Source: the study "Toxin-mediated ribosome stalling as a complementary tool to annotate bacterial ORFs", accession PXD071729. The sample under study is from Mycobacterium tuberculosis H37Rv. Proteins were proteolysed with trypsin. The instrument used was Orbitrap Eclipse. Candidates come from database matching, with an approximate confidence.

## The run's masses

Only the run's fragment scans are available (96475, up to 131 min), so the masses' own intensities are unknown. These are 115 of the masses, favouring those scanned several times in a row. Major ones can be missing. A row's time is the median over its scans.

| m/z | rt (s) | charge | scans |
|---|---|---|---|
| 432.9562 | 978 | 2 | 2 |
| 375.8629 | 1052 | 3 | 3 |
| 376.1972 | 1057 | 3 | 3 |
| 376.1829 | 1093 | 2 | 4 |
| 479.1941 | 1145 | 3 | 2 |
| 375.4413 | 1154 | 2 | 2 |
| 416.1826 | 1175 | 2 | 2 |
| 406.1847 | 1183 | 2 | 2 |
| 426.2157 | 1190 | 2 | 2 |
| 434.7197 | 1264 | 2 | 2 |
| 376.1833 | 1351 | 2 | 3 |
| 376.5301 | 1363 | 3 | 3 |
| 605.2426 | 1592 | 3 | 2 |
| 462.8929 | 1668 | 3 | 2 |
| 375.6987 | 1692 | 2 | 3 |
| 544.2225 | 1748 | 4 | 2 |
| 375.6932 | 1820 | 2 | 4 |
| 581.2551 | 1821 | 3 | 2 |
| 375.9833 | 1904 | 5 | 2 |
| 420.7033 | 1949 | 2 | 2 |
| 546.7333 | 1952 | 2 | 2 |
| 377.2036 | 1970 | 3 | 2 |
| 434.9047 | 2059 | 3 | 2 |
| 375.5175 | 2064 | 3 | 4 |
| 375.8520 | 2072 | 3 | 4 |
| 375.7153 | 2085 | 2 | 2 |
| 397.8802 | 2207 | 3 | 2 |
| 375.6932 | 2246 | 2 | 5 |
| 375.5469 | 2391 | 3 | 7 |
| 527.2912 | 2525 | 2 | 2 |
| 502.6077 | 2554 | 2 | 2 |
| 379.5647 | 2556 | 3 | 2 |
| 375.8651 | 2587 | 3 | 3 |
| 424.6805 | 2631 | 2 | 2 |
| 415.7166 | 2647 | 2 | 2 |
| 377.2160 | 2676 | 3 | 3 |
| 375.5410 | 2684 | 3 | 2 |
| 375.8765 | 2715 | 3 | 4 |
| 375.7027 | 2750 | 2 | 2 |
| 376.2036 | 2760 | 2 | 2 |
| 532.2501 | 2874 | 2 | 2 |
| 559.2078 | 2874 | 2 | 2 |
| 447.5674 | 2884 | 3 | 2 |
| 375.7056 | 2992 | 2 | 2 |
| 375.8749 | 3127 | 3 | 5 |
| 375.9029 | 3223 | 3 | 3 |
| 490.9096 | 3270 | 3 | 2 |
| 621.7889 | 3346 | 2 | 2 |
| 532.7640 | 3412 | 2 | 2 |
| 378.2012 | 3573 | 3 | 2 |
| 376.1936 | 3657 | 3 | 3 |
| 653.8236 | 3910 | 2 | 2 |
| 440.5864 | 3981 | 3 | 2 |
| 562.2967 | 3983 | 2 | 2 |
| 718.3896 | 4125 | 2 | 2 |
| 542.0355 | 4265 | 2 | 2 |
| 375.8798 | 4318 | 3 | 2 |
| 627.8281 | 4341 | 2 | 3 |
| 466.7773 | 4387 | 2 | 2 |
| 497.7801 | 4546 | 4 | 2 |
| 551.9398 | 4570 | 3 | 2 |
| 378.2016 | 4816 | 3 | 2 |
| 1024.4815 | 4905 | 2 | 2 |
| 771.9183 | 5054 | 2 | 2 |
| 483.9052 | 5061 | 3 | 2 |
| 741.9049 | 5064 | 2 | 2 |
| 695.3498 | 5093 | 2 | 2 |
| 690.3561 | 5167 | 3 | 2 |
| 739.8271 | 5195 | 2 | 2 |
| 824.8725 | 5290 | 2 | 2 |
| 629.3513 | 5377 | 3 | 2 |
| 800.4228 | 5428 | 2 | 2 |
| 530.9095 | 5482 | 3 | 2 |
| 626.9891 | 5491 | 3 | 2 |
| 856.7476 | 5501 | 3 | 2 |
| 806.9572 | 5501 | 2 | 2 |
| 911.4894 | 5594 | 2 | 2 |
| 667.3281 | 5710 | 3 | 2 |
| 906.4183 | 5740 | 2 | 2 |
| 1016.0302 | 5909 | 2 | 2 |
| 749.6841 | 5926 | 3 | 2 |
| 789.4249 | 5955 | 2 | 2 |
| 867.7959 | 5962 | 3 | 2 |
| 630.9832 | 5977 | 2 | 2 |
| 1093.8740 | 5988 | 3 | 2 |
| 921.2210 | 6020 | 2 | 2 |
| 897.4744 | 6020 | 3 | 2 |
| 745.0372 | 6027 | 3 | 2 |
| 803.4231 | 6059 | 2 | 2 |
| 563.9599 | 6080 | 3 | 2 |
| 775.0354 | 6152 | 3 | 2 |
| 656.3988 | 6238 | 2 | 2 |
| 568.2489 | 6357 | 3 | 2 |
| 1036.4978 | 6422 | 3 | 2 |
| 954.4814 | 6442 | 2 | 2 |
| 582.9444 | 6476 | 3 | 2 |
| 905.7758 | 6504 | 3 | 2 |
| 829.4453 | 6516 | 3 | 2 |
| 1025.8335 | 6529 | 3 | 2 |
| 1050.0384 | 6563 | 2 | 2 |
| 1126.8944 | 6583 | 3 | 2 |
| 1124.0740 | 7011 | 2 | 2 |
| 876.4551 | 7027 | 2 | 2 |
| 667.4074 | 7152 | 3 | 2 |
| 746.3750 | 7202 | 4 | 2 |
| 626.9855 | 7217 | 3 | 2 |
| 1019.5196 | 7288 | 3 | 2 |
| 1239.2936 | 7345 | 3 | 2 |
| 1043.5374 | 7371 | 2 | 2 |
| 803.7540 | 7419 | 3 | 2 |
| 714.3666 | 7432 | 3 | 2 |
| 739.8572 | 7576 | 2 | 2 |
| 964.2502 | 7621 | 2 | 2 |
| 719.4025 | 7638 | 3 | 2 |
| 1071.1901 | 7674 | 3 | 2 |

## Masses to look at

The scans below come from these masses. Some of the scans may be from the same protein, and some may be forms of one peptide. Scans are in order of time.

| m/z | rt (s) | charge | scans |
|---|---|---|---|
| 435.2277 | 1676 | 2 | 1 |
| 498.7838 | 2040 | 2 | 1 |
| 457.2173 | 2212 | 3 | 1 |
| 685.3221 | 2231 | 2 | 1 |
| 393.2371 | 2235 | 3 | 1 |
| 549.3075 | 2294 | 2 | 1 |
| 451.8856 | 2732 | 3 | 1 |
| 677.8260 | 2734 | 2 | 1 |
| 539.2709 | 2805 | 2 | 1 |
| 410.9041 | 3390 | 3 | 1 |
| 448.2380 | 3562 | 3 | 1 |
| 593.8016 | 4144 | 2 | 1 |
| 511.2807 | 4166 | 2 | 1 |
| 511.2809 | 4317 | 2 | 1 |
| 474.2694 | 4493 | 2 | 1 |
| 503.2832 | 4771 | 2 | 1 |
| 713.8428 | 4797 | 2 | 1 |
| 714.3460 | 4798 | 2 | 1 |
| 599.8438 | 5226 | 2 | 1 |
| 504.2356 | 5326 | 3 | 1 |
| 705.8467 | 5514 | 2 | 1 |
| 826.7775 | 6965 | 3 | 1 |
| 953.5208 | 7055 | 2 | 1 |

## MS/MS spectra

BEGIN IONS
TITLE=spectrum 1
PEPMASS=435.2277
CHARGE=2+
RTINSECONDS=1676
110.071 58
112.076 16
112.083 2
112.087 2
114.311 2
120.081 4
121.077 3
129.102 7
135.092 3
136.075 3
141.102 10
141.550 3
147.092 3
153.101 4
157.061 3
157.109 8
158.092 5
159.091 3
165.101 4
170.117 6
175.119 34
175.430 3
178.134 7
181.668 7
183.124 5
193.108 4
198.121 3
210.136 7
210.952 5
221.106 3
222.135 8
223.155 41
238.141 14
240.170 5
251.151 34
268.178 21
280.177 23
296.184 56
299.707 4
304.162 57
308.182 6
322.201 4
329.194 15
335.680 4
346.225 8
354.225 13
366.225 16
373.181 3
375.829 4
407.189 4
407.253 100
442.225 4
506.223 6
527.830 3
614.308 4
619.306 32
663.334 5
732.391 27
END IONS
Annotated peaks:
110.071: immonium H
112.087: immonium R-NH3
157.109: y1-H2O
158.092: y1-NH3
175.119: y1
223.155: a2
251.151: b2
304.162: y2
346.225: b3-H2O
506.223: y4
619.306: y5
732.391: y6
Potential peptides:
1. HLLSDER [0.99]
Protein: AB hydrolase-1 domain-containing protein (Rv3312c, O53363)

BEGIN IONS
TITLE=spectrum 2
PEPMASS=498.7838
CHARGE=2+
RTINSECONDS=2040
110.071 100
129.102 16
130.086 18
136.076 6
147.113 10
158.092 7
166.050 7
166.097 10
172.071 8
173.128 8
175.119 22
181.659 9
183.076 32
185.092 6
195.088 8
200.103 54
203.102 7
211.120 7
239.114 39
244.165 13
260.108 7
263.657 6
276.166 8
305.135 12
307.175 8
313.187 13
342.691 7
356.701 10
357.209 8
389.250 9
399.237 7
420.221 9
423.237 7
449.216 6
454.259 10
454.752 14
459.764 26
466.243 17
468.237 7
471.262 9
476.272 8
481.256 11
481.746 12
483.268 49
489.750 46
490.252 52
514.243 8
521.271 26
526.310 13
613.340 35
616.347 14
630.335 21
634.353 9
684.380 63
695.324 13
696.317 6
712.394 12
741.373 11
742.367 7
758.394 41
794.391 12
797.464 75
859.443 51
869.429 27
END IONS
Annotated peaks:
110.071: immonium H
158.092: y1-NH3
175.119: y1
183.076: b2-NH3
200.103: b2
263.657: y4^2
276.166: y2
307.175: y5^2
313.187: b3
342.691: y6^2
389.250: y3
399.237: y7^2
454.259: y8-H2O^2
454.752: y8-NH3^2
471.262: b5
526.310: y4
613.340: y5
684.380: y6
797.464: y7
Potential peptides:
1. AQLASHLTR [0.99]
Protein: Probable fatty-acid-CoA ligase FadD5 (Fatty-acid-CoA synthetase) (Fatty-acid-CoA synthase) (fadD5, O07411)

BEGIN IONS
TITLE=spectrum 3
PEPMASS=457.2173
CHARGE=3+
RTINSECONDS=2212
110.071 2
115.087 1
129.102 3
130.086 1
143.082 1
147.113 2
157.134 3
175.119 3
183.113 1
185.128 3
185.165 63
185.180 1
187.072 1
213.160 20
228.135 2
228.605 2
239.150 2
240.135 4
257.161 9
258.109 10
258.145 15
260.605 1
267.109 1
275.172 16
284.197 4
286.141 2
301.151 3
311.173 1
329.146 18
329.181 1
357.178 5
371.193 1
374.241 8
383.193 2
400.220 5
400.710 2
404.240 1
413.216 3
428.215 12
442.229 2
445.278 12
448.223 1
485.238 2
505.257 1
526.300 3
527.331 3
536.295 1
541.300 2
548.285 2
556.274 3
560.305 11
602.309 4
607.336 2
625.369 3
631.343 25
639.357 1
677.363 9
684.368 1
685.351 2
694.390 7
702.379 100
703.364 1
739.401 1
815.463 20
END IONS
Annotated peaks:
110.071: immonium H
175.119: y1
527.331: y5
739.401: y7
Potential peptides:
1. HAM[+15.9949]M[+15.9949]QPDAPALR [0.90]
Protein: Probable fatty-acid-CoA ligase FadD5 (Fatty-acid-CoA synthetase) (Fatty-acid-CoA synthase) (fadD5, O07411)
Probable second peptide in the scan: VLAADAVQK/2 at m/z 457.77, with y1 147.113, b2 213.160, y2 275.172, b3 284.197, y3 374.241, y4 445.278, b6 541.300, y5 560.305, y6 631.343, y7 702.379, y8 815.463

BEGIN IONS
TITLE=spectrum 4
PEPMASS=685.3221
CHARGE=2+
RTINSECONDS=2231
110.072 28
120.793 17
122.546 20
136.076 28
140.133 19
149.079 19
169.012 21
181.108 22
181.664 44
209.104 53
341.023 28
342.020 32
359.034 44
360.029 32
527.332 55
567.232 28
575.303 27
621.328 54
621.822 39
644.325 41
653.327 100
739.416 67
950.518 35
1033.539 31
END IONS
Annotated peaks:
110.072: immonium H
181.108: a2
209.104: b2
527.332: y5
567.232: b5-CH4SO
653.327: precursor-CH4SO^2
739.416: y7
Potential peptides:
1. HAM[+15.9949]M[+15.9949]QPDAPALR [0.90]
Protein: Probable fatty-acid-CoA ligase FadD5 (Fatty-acid-CoA synthetase) (Fatty-acid-CoA synthase) (fadD5, O07411)

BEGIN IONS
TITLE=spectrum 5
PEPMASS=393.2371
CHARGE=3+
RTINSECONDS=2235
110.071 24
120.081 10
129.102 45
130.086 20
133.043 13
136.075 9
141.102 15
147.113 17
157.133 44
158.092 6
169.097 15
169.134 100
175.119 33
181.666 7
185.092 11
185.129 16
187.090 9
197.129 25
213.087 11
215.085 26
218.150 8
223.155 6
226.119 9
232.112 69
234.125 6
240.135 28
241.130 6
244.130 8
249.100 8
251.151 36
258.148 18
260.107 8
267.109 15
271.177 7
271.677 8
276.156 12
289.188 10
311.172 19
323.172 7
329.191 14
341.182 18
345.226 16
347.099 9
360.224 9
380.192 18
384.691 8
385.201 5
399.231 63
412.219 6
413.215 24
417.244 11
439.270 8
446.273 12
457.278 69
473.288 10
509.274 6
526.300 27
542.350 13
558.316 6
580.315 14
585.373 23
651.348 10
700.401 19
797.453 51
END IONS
Annotated peaks:
129.102: y1-H2O
130.086: y1-NH3
147.113: y1
157.133: a2
185.129: b2
218.150: y2
240.135: internal PAA
271.177: y3-H2O
289.188: y3
311.172: internal PAAA
341.182: internal PDK
360.224: y4
399.231: y8^2
412.219: internal DKPA
457.278: y5
509.274: internal PDKPA
580.315: internal PDKPAA
585.373: y6
700.401: y7
797.453: y8
Potential peptides:
1. LAPVPDKPAAAK [0.99]
Protein: Possible transmembrane protein (Rv0426c, P96272)

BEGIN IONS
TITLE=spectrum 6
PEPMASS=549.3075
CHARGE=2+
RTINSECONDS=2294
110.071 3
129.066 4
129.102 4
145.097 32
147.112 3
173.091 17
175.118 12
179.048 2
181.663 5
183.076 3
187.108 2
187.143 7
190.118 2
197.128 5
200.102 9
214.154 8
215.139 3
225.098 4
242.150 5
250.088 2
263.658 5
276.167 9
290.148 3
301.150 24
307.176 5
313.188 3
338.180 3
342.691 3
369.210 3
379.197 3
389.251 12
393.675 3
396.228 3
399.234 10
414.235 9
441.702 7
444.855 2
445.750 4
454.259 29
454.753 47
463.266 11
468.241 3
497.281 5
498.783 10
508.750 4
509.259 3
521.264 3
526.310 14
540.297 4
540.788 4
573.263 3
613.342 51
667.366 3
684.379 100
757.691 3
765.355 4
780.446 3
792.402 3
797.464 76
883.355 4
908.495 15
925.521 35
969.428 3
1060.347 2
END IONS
Relative to scan 2, the neutral mass is about 101.05 Da heavier. Shared peaks include scan 2's y3, y4, y5, y5^2, y6, y6^2, y7 and y7^2. Shifted by that mass: scan 2's b2 to 301.150 (b3 here), b3 to 414.235 (b4 here).
Annotated peaks:
110.071: immonium H
145.097: a2
173.091: b2
175.118: y1
187.143: internal LT-CO
197.128: internal LT-H2O
200.102: internal AQ
214.154: internal QL-CO
215.139: internal LT
225.098: internal SH
242.150: internal QL
276.167: y2
301.150: b3
307.176: y5^2
313.188: internal AQL
338.180: internal SHL
342.691: y6^2
389.251: y3
396.228: b4-H2O
399.234: y7^2
414.235: b4
454.259: y8-H2O^2
454.753: y8-NH3^2
463.266: y8^2
468.241: b5-NH3
498.783: y9^2
526.310: y4
540.297: precursor-H2O^2
540.788: precursor-NH3^2
613.342: y5
684.379: y6
797.464: y7
908.495: y8-NH3
925.521: y8
Potential peptides:
1. TAQLASHLTR [0.99]
Protein: Probable fatty-acid-CoA ligase FadD5 (Fatty-acid-CoA synthetase) (Fatty-acid-CoA synthase) (fadD5, O07411)

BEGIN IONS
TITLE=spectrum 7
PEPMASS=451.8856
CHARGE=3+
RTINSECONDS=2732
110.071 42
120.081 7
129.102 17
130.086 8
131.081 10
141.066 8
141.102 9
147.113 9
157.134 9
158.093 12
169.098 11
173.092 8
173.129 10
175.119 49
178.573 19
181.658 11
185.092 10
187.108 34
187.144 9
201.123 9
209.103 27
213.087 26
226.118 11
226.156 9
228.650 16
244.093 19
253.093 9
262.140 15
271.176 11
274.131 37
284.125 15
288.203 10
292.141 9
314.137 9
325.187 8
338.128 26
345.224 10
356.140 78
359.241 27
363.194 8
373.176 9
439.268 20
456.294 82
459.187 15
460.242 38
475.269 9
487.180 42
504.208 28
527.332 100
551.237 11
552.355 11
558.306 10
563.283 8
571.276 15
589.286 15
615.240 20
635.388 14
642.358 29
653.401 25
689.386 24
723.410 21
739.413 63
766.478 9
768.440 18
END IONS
Against scan 4, this peptide measures about 15.99 Da lighter. Shared peaks include scan 4's b2, y5 and y7.
Annotated peaks:
110.071: immonium H
141.102: internal AP-CO
158.093: y1-NH3
169.098: internal AP
175.119: y1
178.573: b3^2
185.092: internal PD-CO
209.103: b2
213.087: internal PD
226.118: internal QP
228.650: y4^2
244.093: b4^2
271.176: y2-NH3
284.125: internal PDA
288.203: y2
292.141: b3-CH4SO
338.128: b3-H2O
356.140: b3
359.241: y3
439.268: y4-NH3
456.294: y4
459.187: a4
487.180: b4
527.332: y5
551.237: b5-CH4SO
615.240: b5
642.358: y6
739.413: y7
Potential peptides:
1. HAM[+15.9949]MQPDAPALR [0.99]
Protein: Probable fatty-acid-CoA ligase FadD5 (Fatty-acid-CoA synthetase) (Fatty-acid-CoA synthase) (fadD5, O07411)
Probable second peptide in the scan: KPQVVTIEPTDK/3 at m/z 452.26, with y1 147.113, b2 226.156, y2 262.140, y4 460.242, b5 552.355, y5 589.286, b6 653.401

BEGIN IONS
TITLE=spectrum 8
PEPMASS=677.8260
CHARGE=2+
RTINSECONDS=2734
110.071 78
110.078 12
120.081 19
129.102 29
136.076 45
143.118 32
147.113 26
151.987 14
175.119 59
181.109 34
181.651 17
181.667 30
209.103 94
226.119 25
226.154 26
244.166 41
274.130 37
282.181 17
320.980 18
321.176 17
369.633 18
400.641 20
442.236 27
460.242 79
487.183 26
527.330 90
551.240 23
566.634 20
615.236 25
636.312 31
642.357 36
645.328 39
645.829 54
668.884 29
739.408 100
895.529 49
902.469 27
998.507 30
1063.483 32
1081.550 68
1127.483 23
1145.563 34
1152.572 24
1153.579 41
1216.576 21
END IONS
Annotated peaks:
110.071: immonium H
175.119: y1
181.109: a2
209.103: b2
282.181: internal PAL
487.183: b4
527.330: y5
551.240: b5-CH4SO
615.236: b5
642.357: y6
645.328: precursor-CH4SO^2
645.829: precursor-CH4SO^2 M+1
739.408: y7
998.507: y9
1081.550: y10-CH4SO
1216.576: y11
Potential peptides:
1. HAM[+15.9949]MQPDAPALR as its M+1 isotope [0.90]
2. HAMM[+15.9949]QPDAPALR as its M+1 isotope [0.05]
These differ only in where the modification sits.
Protein: Probable fatty-acid-CoA ligase FadD5 (Fatty-acid-CoA synthetase) (Fatty-acid-CoA synthase) (fadD5, O07411)

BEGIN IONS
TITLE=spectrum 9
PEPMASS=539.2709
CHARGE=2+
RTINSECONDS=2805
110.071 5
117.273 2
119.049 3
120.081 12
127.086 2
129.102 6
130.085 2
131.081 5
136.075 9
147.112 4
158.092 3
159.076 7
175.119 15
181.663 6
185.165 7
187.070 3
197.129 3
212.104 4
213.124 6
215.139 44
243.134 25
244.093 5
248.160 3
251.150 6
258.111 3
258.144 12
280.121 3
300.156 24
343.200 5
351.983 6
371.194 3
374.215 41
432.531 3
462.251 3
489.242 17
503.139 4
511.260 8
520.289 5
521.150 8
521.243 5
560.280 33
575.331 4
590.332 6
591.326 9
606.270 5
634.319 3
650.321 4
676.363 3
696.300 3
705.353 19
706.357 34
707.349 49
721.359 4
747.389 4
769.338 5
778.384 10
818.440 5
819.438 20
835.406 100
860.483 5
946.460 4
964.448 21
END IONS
Annotated peaks:
120.081: immonium F
158.092: y1-NH3
159.076: internal EG-CO
175.119: y1
187.070: internal EG
215.139: a2
243.134: b2
244.093: internal ADG
258.111: internal EGA
300.156: b3
343.200: a4
371.194: b4
374.215: y4
489.242: y5
560.280: y6
707.349: y7
778.384: y8
835.406: y9
964.448: y10
Potential peptides:
1. LEGAFADGAAR [0.99]
Protein: AB hydrolase-1 domain-containing protein (Rv3312c, O53363)

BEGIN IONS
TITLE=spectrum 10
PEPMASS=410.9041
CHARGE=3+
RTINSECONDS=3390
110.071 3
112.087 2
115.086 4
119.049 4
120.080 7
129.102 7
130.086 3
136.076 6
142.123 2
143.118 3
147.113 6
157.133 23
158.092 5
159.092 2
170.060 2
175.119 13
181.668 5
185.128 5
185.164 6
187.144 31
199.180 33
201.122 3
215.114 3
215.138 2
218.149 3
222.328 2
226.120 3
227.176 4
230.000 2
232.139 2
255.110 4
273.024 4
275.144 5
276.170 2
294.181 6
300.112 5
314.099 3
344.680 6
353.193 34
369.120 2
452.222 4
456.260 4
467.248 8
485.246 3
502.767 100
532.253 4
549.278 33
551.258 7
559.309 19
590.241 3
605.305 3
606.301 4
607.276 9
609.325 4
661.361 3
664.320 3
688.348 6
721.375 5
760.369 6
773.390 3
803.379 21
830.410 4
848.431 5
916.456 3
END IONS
Annotated peaks:
112.087: immonium R-NH3
136.076: immonium Y
157.133: internal IA-CO
158.092: y1-NH3
175.119: y1
185.128: internal IA
199.180: a2
215.114: y2-NH3
227.176: b2
232.139: y2
275.144: y5^2
344.680: y6-NH3^2
353.193: y6^2
452.222: y4
456.260: internal AIDR
467.248: y8^2
502.767: y9^2
532.253: y5-NH3
549.278: y5
559.309: y10^2
688.348: y6-NH3
803.379: y7-NH3
916.456: y8-NH3
Potential peptides:
1. LIAIDRPGYGR [0.99]
Protein: AB hydrolase-1 domain-containing protein (Rv3312c, O53363)

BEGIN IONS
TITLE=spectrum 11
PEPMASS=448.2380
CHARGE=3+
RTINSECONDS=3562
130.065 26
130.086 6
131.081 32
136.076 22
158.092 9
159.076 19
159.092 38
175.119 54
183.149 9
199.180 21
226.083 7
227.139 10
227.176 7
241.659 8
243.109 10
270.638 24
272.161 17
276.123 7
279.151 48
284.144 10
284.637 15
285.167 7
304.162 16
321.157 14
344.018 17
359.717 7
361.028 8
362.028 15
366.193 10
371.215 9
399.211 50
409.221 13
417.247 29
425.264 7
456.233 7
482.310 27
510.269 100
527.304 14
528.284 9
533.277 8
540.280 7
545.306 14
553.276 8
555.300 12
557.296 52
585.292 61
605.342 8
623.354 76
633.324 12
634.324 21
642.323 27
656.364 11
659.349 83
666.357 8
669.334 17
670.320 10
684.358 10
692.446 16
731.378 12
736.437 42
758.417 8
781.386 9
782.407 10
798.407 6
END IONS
Annotated peaks:
158.092: y1-NH3
159.092: immonium W
175.119: y1
284.144: b4-H2O^2
284.637: b4-NH3^2
285.167: b2
304.162: y2
371.215: a3
399.211: b3
417.247: y3
528.284: y4-NH3
545.306: y4
557.296: a4
585.292: b4
642.323: y5-NH3
656.364: a5
659.349: y5
684.358: b5
758.417: y6
798.407: b6
Potential peptides:
1. RQNWVNQLER [0.99]
Protein: Probable fatty-acid-CoA ligase FadD5 (Fatty-acid-CoA synthetase) (Fatty-acid-CoA synthase) (fadD5, O07411)
Probable second peptide in the scan: SALLTAYR/2 at m/z 447.76, with b2 159.076, b3 272.161, y3 409.221, y4 510.269, y5 623.354, y6 736.437

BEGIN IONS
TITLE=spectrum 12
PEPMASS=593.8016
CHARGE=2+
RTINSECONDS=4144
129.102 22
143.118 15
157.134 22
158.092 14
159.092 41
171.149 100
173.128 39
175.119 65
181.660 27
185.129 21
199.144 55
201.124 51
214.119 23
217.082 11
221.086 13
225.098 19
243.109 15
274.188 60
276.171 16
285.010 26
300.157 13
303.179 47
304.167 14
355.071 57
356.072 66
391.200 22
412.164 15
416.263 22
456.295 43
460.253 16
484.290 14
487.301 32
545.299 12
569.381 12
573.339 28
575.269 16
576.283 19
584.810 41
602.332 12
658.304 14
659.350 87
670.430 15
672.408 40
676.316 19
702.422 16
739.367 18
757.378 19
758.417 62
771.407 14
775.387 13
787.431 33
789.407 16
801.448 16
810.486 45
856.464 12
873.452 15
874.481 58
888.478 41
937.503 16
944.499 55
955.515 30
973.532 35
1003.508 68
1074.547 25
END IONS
Compared with scan 11, the neutral mass is about 156.10 Da lighter. Shared peaks include scan 11's y1, y2, y4, y5 and y6. Moved by the same mass: scan 11's b3 to 243.109 (b2 here).
Annotated peaks:
158.092: y1-NH3
159.092: immonium W
175.119: y1
225.098: b2-H2O
243.109: b2
304.167: y2
412.164: b3-NH3
545.299: y4
659.350: y5
758.417: y6
944.499: y7
Potential peptides:
1. QNWVNQLER [0.99]
Protein: Probable fatty-acid-CoA ligase FadD5 (Fatty-acid-CoA synthetase) (Fatty-acid-CoA synthase) (fadD5, O07411)

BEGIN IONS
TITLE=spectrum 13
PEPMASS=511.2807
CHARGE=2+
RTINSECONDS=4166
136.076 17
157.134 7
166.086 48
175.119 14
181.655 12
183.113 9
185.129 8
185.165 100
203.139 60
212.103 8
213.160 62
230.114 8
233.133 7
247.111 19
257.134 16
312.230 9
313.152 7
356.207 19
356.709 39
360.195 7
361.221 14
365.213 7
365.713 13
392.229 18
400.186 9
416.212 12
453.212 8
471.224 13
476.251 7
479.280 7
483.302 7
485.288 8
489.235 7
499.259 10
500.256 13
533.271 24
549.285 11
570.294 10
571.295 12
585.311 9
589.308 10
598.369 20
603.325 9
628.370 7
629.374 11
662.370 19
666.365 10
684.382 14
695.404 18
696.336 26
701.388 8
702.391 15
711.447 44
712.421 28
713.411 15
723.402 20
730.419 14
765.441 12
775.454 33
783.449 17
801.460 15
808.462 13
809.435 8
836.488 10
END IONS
Annotated peaks:
175.119: y1
183.113: b2-CH4SO
247.111: b2
360.195: b3
479.280: precursor-CH4SO^2
485.288: y4-CH4SO
549.285: y4
598.369: y5-CH4SO
662.370: y5
775.454: y6
783.449: b7-CH4SO
Potential peptides:
1. VM[+15.9949]ILM[+15.9949]LNR [0.90]
Protein: Probable fatty-acid-CoA ligase FadD5 (Fatty-acid-CoA synthetase) (Fatty-acid-CoA synthase) (fadD5, O07411)

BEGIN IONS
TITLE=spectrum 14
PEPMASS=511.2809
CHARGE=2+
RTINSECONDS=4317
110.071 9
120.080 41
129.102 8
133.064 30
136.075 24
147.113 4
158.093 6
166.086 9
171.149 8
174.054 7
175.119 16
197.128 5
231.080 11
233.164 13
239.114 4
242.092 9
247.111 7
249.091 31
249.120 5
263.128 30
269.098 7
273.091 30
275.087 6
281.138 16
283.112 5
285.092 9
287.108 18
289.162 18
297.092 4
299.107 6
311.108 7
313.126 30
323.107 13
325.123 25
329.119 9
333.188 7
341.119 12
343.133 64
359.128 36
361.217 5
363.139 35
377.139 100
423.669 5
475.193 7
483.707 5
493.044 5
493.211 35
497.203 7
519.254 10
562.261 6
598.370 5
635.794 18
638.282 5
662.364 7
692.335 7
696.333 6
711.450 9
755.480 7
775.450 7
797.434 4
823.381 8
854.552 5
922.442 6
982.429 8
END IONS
The same precursor as scan 13, but 3 min later. Shared peaks include scan 13's b2, y1, y5 and y6.
Annotated peaks:
158.093: y1-NH3
175.119: y1
247.111: b2
289.162: y2
598.370: y5-CH4SO
662.364: y5
711.450: y6-CH4SO
775.450: y6
Potential peptides:
1. VM[+15.9949]ILM[+15.9949]LNR [0.90]
Protein: Probable fatty-acid-CoA ligase FadD5 (Fatty-acid-CoA synthetase) (Fatty-acid-CoA synthase) (fadD5, O07411)

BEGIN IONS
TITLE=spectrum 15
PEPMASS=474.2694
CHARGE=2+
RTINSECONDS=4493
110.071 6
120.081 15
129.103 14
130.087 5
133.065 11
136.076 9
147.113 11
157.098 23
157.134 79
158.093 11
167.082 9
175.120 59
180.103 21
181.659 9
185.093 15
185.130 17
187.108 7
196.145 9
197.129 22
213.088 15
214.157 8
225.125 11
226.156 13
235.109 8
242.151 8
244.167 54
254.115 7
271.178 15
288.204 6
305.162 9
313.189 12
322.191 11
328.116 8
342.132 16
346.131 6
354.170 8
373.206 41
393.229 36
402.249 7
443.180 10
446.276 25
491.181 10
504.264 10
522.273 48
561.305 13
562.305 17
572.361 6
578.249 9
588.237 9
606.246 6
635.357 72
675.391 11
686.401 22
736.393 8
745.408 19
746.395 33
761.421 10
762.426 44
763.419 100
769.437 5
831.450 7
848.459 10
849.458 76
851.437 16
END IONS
Annotated peaks:
120.081: immonium F
157.134: a2
158.093: y1-NH3
175.120: y1
185.130: b2
214.157: internal IQ-CO
242.151: internal IQ
305.162: y2-NH3
313.189: b3
322.191: y2
373.206: y6-H2O^2
393.229: y3
504.264: y4-H2O
522.273: y4
635.357: y5
745.408: y6-H2O
746.395: y6-NH3
763.419: y6
Potential peptides:
1. AIQLEAFR [0.99]
Protein: AB hydrolase-1 domain-containing protein (Rv3312c, O53363)

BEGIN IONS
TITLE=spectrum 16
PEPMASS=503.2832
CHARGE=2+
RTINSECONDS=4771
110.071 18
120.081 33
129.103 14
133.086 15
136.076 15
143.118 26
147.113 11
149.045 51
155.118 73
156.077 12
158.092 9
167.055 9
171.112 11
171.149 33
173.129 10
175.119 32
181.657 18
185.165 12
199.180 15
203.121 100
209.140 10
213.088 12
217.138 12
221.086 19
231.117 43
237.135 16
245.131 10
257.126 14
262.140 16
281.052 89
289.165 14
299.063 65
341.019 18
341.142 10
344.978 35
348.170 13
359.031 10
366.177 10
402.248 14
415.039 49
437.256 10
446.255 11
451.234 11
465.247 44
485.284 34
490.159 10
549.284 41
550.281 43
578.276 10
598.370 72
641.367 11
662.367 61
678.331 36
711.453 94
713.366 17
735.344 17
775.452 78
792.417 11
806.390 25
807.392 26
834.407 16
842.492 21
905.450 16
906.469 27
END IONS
Compared with scan 13, this peptide measures about 16.00 Da lighter. Recurring here: that scan's y1, y4, y5 and y6. Moved by the same mass: that scan's b2 to 231.117.
Annotated peaks:
158.092: y1-NH3
175.119: y1
203.121: a2
231.117: b2
289.165: y2
402.248: y3
485.284: y4-CH4SO
549.284: y4
598.370: y5-CH4SO
662.367: y5
711.453: y6-CH4SO
775.452: y6
842.492: y7-CH4SO
Potential peptides:
1. VMILM[+15.9949]LNR [0.99]
Protein: Probable fatty-acid-CoA ligase FadD5 (Fatty-acid-CoA synthetase) (Fatty-acid-CoA synthase) (fadD5, O07411)

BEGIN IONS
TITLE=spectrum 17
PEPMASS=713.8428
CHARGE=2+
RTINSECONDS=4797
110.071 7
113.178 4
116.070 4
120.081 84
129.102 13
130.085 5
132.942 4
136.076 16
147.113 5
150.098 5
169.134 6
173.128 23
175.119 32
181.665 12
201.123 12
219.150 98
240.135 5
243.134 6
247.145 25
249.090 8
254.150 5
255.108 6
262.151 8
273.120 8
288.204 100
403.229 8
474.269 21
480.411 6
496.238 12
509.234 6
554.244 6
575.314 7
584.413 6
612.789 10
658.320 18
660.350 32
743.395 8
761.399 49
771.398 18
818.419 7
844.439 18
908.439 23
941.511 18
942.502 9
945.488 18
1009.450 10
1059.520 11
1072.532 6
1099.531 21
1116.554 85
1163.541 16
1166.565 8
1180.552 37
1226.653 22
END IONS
Annotated peaks:
120.081: immonium F
175.119: y1
219.150: a2
247.145: b2
249.090: internal TM[+15.9949]
255.108: internal GNT-H2O
273.120: internal GNT
288.204: y2
403.229: y3
474.269: y4
496.238: y8-H2O^2
660.350: y5
743.395: y6-H2O
761.399: y6
844.439: y7-CH4SO
908.439: y7
945.488: y8-CH4SO
1059.520: y9-CH4SO
1116.554: y10-CH4SO
1180.552: y10
Potential peptides:
1. FVGNTM[+15.9949]TWADLR [0.99]
Protein: Probable fatty-acid-CoA ligase FadD5 (Fatty-acid-CoA synthetase) (Fatty-acid-CoA synthase) (fadD5, O07411)

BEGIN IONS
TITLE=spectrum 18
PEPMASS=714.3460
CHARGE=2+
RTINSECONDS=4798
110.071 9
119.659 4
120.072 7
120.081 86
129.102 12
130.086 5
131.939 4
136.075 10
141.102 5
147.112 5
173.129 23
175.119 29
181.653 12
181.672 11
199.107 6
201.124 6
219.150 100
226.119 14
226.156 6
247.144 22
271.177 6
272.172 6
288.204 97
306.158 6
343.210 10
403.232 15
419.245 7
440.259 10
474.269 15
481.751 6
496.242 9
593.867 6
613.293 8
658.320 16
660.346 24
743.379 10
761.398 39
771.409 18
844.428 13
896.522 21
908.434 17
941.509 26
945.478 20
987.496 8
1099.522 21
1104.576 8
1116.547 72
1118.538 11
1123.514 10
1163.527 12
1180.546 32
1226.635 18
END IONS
Annotated peaks:
120.081: immonium F
175.119: y1
219.150: a2
247.144: b2
271.177: y2-NH3
288.204: y2
403.232: y3
474.269: y4
496.242: y8-H2O^2
660.346: y5
743.379: y6-H2O
761.398: y6
908.434: y7
945.478: y8-CH4SO
1116.547: y10-CH4SO
1123.514: y9
1163.527: y10-NH3
1180.546: y10
Potential peptides:
1. FVGNTM[+15.9949]TWADLR as its M+1 isotope [0.99]
Protein: Probable fatty-acid-CoA ligase FadD5 (Fatty-acid-CoA synthetase) (Fatty-acid-CoA synthase) (fadD5, O07411)

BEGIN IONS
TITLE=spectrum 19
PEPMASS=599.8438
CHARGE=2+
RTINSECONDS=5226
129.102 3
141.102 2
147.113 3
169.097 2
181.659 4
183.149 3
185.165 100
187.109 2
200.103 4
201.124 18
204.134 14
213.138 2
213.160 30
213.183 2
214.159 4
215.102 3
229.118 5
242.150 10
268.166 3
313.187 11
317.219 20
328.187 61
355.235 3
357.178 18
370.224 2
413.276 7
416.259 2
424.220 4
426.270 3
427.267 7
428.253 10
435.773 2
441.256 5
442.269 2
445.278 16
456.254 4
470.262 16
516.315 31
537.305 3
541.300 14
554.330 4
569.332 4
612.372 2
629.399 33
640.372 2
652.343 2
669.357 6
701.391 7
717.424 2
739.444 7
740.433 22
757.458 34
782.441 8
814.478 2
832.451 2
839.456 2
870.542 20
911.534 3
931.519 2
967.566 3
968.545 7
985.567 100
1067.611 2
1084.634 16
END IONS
Annotated peaks:
129.102: y1-H2O
147.113: y1
187.109: y2-NH3
204.134: y2
313.187: internal QLA
317.219: y3
424.220: b5-H2O
426.270: internal LAQL
427.267: y4-H2O
428.253: y4-NH3
445.278: y4
516.315: y5
612.372: y6-NH3
629.399: y6
740.433: y7-NH3
757.458: y7
814.478: y8
Potential peptides:
1. ADVVGQLAQLGK [0.99]
Protein: Uncharacterized protein (ERS007741_01368, A0A655IQH7)

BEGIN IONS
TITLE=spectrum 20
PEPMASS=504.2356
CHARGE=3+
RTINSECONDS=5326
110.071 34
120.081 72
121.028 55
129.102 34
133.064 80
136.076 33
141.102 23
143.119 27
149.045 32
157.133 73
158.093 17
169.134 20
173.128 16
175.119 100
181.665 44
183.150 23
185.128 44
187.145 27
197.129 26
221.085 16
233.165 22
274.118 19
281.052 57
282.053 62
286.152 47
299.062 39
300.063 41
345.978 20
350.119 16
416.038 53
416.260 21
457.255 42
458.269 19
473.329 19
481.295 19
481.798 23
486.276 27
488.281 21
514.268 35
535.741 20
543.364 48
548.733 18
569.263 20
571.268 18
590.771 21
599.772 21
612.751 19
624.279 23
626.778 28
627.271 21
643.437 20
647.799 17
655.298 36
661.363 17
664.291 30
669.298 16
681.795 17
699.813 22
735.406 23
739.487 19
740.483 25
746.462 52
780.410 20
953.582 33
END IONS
Annotated peaks: none made
Potential peptides: unknown

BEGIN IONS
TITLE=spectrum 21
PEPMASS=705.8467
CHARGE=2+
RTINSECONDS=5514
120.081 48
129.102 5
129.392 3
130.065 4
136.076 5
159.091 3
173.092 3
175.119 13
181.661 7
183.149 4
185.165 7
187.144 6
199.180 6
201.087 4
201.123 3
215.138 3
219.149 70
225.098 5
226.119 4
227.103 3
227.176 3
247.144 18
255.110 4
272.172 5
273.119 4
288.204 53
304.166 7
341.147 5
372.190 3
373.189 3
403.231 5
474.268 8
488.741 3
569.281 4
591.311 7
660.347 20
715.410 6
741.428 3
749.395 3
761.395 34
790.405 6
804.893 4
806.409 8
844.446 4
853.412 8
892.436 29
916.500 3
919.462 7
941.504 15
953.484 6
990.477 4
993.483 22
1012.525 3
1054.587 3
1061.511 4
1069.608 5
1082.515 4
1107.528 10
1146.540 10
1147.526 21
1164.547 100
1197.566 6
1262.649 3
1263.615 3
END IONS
Against scan 17, the neutral mass is about 15.99 Da lighter. Shared peaks include that scan's b2, y1, y2, y3, y4, y5 and y6. Moved by the same mass: that scan's y7 to 892.436, y10 to 1164.547.
Annotated peaks:
120.081: immonium F
159.091: immonium W
175.119: y1
219.149: a2
247.144: b2
255.110: internal GNT-H2O
273.119: internal GNT
288.204: y2
304.166: b3
372.190: internal VGNT
403.231: y3
474.268: y4
660.347: y5
761.395: y6
892.436: y7
993.483: y8
1107.528: y9
1146.540: y10-H2O
1147.526: y10-NH3
1164.547: y10
1263.615: y11
Potential peptides:
1. FVGNTMTWADLR [0.99]
Protein: Probable fatty-acid-CoA ligase FadD5 (Fatty-acid-CoA synthetase) (Fatty-acid-CoA synthase) (fadD5, O07411)
Probable second peptide in the scan: TRLEQLAELAAEAQGSAASAK/3 at m/z 705.71, with y7 591.311, b6 741.428, y9 790.405, b8 941.504, b9 1054.587

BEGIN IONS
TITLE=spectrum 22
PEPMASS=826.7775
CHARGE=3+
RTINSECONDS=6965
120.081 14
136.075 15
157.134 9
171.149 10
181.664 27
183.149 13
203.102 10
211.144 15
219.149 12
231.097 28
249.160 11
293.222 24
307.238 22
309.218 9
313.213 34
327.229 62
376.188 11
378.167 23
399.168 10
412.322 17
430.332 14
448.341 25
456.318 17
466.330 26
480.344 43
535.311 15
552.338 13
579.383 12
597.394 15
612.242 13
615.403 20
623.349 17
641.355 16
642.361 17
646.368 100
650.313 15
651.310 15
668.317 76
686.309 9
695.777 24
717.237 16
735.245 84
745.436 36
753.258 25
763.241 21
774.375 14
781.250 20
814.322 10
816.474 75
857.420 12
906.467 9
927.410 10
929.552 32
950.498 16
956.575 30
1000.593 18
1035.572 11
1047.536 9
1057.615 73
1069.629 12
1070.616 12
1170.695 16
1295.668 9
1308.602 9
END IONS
Annotated peaks:
120.081: immonium F
203.102: a2
231.097: b2
376.188: internal EFV
378.167: b3
646.368: y5
745.436: y6
774.375: b7-H2O
816.474: y7
929.552: y8
1000.593: y9
1047.536: b10
1057.615: y10
1170.695: y11
1308.602: b12
Potential peptides:
1. TEFVESVLAANM[+15.9949]IGAIAVPLNFR [0.90]
Protein: Probable fatty-acid-CoA ligase FadD5 (Fatty-acid-CoA synthetase) (Fatty-acid-CoA synthase) (fadD5, O07411)

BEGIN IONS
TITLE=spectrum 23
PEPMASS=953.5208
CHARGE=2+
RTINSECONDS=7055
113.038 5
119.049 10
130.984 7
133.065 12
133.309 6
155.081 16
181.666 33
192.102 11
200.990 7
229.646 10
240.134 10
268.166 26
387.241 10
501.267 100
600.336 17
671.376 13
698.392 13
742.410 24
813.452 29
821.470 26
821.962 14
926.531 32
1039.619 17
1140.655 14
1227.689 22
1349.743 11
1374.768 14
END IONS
Annotated peaks:
155.081: internal PG
240.134: internal PAA
268.166: internal PGL
501.267: y5
600.336: y6
671.376: y7
742.410: y8
813.452: y9
821.470: y17^2
926.531: y10
1039.619: y11
1140.655: y12
1227.689: y13
1374.768: y14
Potential peptides:
1. YTPGLFSTLLAAAVPAADK [0.99]
Protein: AB hydrolase-1 domain-containing protein (Rv3312c, O53363)

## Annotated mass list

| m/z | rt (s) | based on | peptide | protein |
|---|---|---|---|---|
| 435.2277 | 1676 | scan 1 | HLLSDER | AB hydrolase-1 domain-containing protein (O53363) |
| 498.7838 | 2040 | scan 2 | AQLASHLTR | fadD5 |
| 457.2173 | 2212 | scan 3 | HAM[+15.9949]M[+15.9949]QPDAPALR | fadD5 |
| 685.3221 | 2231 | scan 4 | HAM[+15.9949]M[+15.9949]QPDAPALR | fadD5 |
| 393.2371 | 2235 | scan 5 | LAPVPDKPAAAK | Possible transmembrane protein (P96272) |
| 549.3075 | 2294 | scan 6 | TAQLASHLTR | fadD5 |
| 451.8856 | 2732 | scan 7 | HAM[+15.9949]MQPDAPALR | fadD5 |
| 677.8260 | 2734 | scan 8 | HAM[+15.9949]MQPDAPALR as its M+1 isotope (site uncertain) | fadD5 |
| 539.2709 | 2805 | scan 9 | LEGAFADGAAR | AB hydrolase-1 domain-containing protein (O53363) |
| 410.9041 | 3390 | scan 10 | LIAIDRPGYGR | AB hydrolase-1 domain-containing protein (O53363) |
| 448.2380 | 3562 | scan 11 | RQNWVNQLER | fadD5 |
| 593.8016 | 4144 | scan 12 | QNWVNQLER | fadD5 |
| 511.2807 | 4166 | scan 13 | VM[+15.9949]ILM[+15.9949]LNR | fadD5 |
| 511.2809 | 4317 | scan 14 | VM[+15.9949]ILM[+15.9949]LNR | fadD5 |
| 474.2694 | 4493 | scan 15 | AIQLEAFR | AB hydrolase-1 domain-containing protein (O53363) |
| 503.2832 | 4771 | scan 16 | VMILM[+15.9949]LNR | fadD5 |
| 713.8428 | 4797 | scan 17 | FVGNTM[+15.9949]TWADLR | fadD5 |
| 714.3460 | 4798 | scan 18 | FVGNTM[+15.9949]TWADLR as its M+1 isotope | fadD5 |
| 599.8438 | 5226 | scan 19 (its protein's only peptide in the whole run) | ADVVGQLAQLGK | Uncharacterized protein (A0A655IQH7) (rests on one peptide) |
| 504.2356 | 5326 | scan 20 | no label | - |
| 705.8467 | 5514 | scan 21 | FVGNTMTWADLR | fadD5 |
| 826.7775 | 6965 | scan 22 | TEFVESVLAANM[+15.9949]IGAIAVPLNFR | fadD5 |
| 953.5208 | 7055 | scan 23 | YTPGLFSTLLAAAVPAADK | AB hydrolase-1 domain-containing protein (O53363) |

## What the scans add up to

- Scans 1, 9, 10, 15 and 23: 5 peptides of AB hydrolase-1 domain-containing protein (Rv3312c, O53363). These scans cover residues 52-62, 68-78, 182-207 and 214-221 of its 308 residues.
- Scans 2, 3, 4, 6, 7, 8, 11, 12, 13, 14, 16, 17, 18, 21 and 22: 8 peptides of Probable fatty-acid-CoA ligase FadD5 (Fatty-acid-CoA synthetase) (Fatty-acid-CoA synthase) (fadD5, O07411). These scans cover residues 2-11, 25-58 and 79-109 of its 554 residues.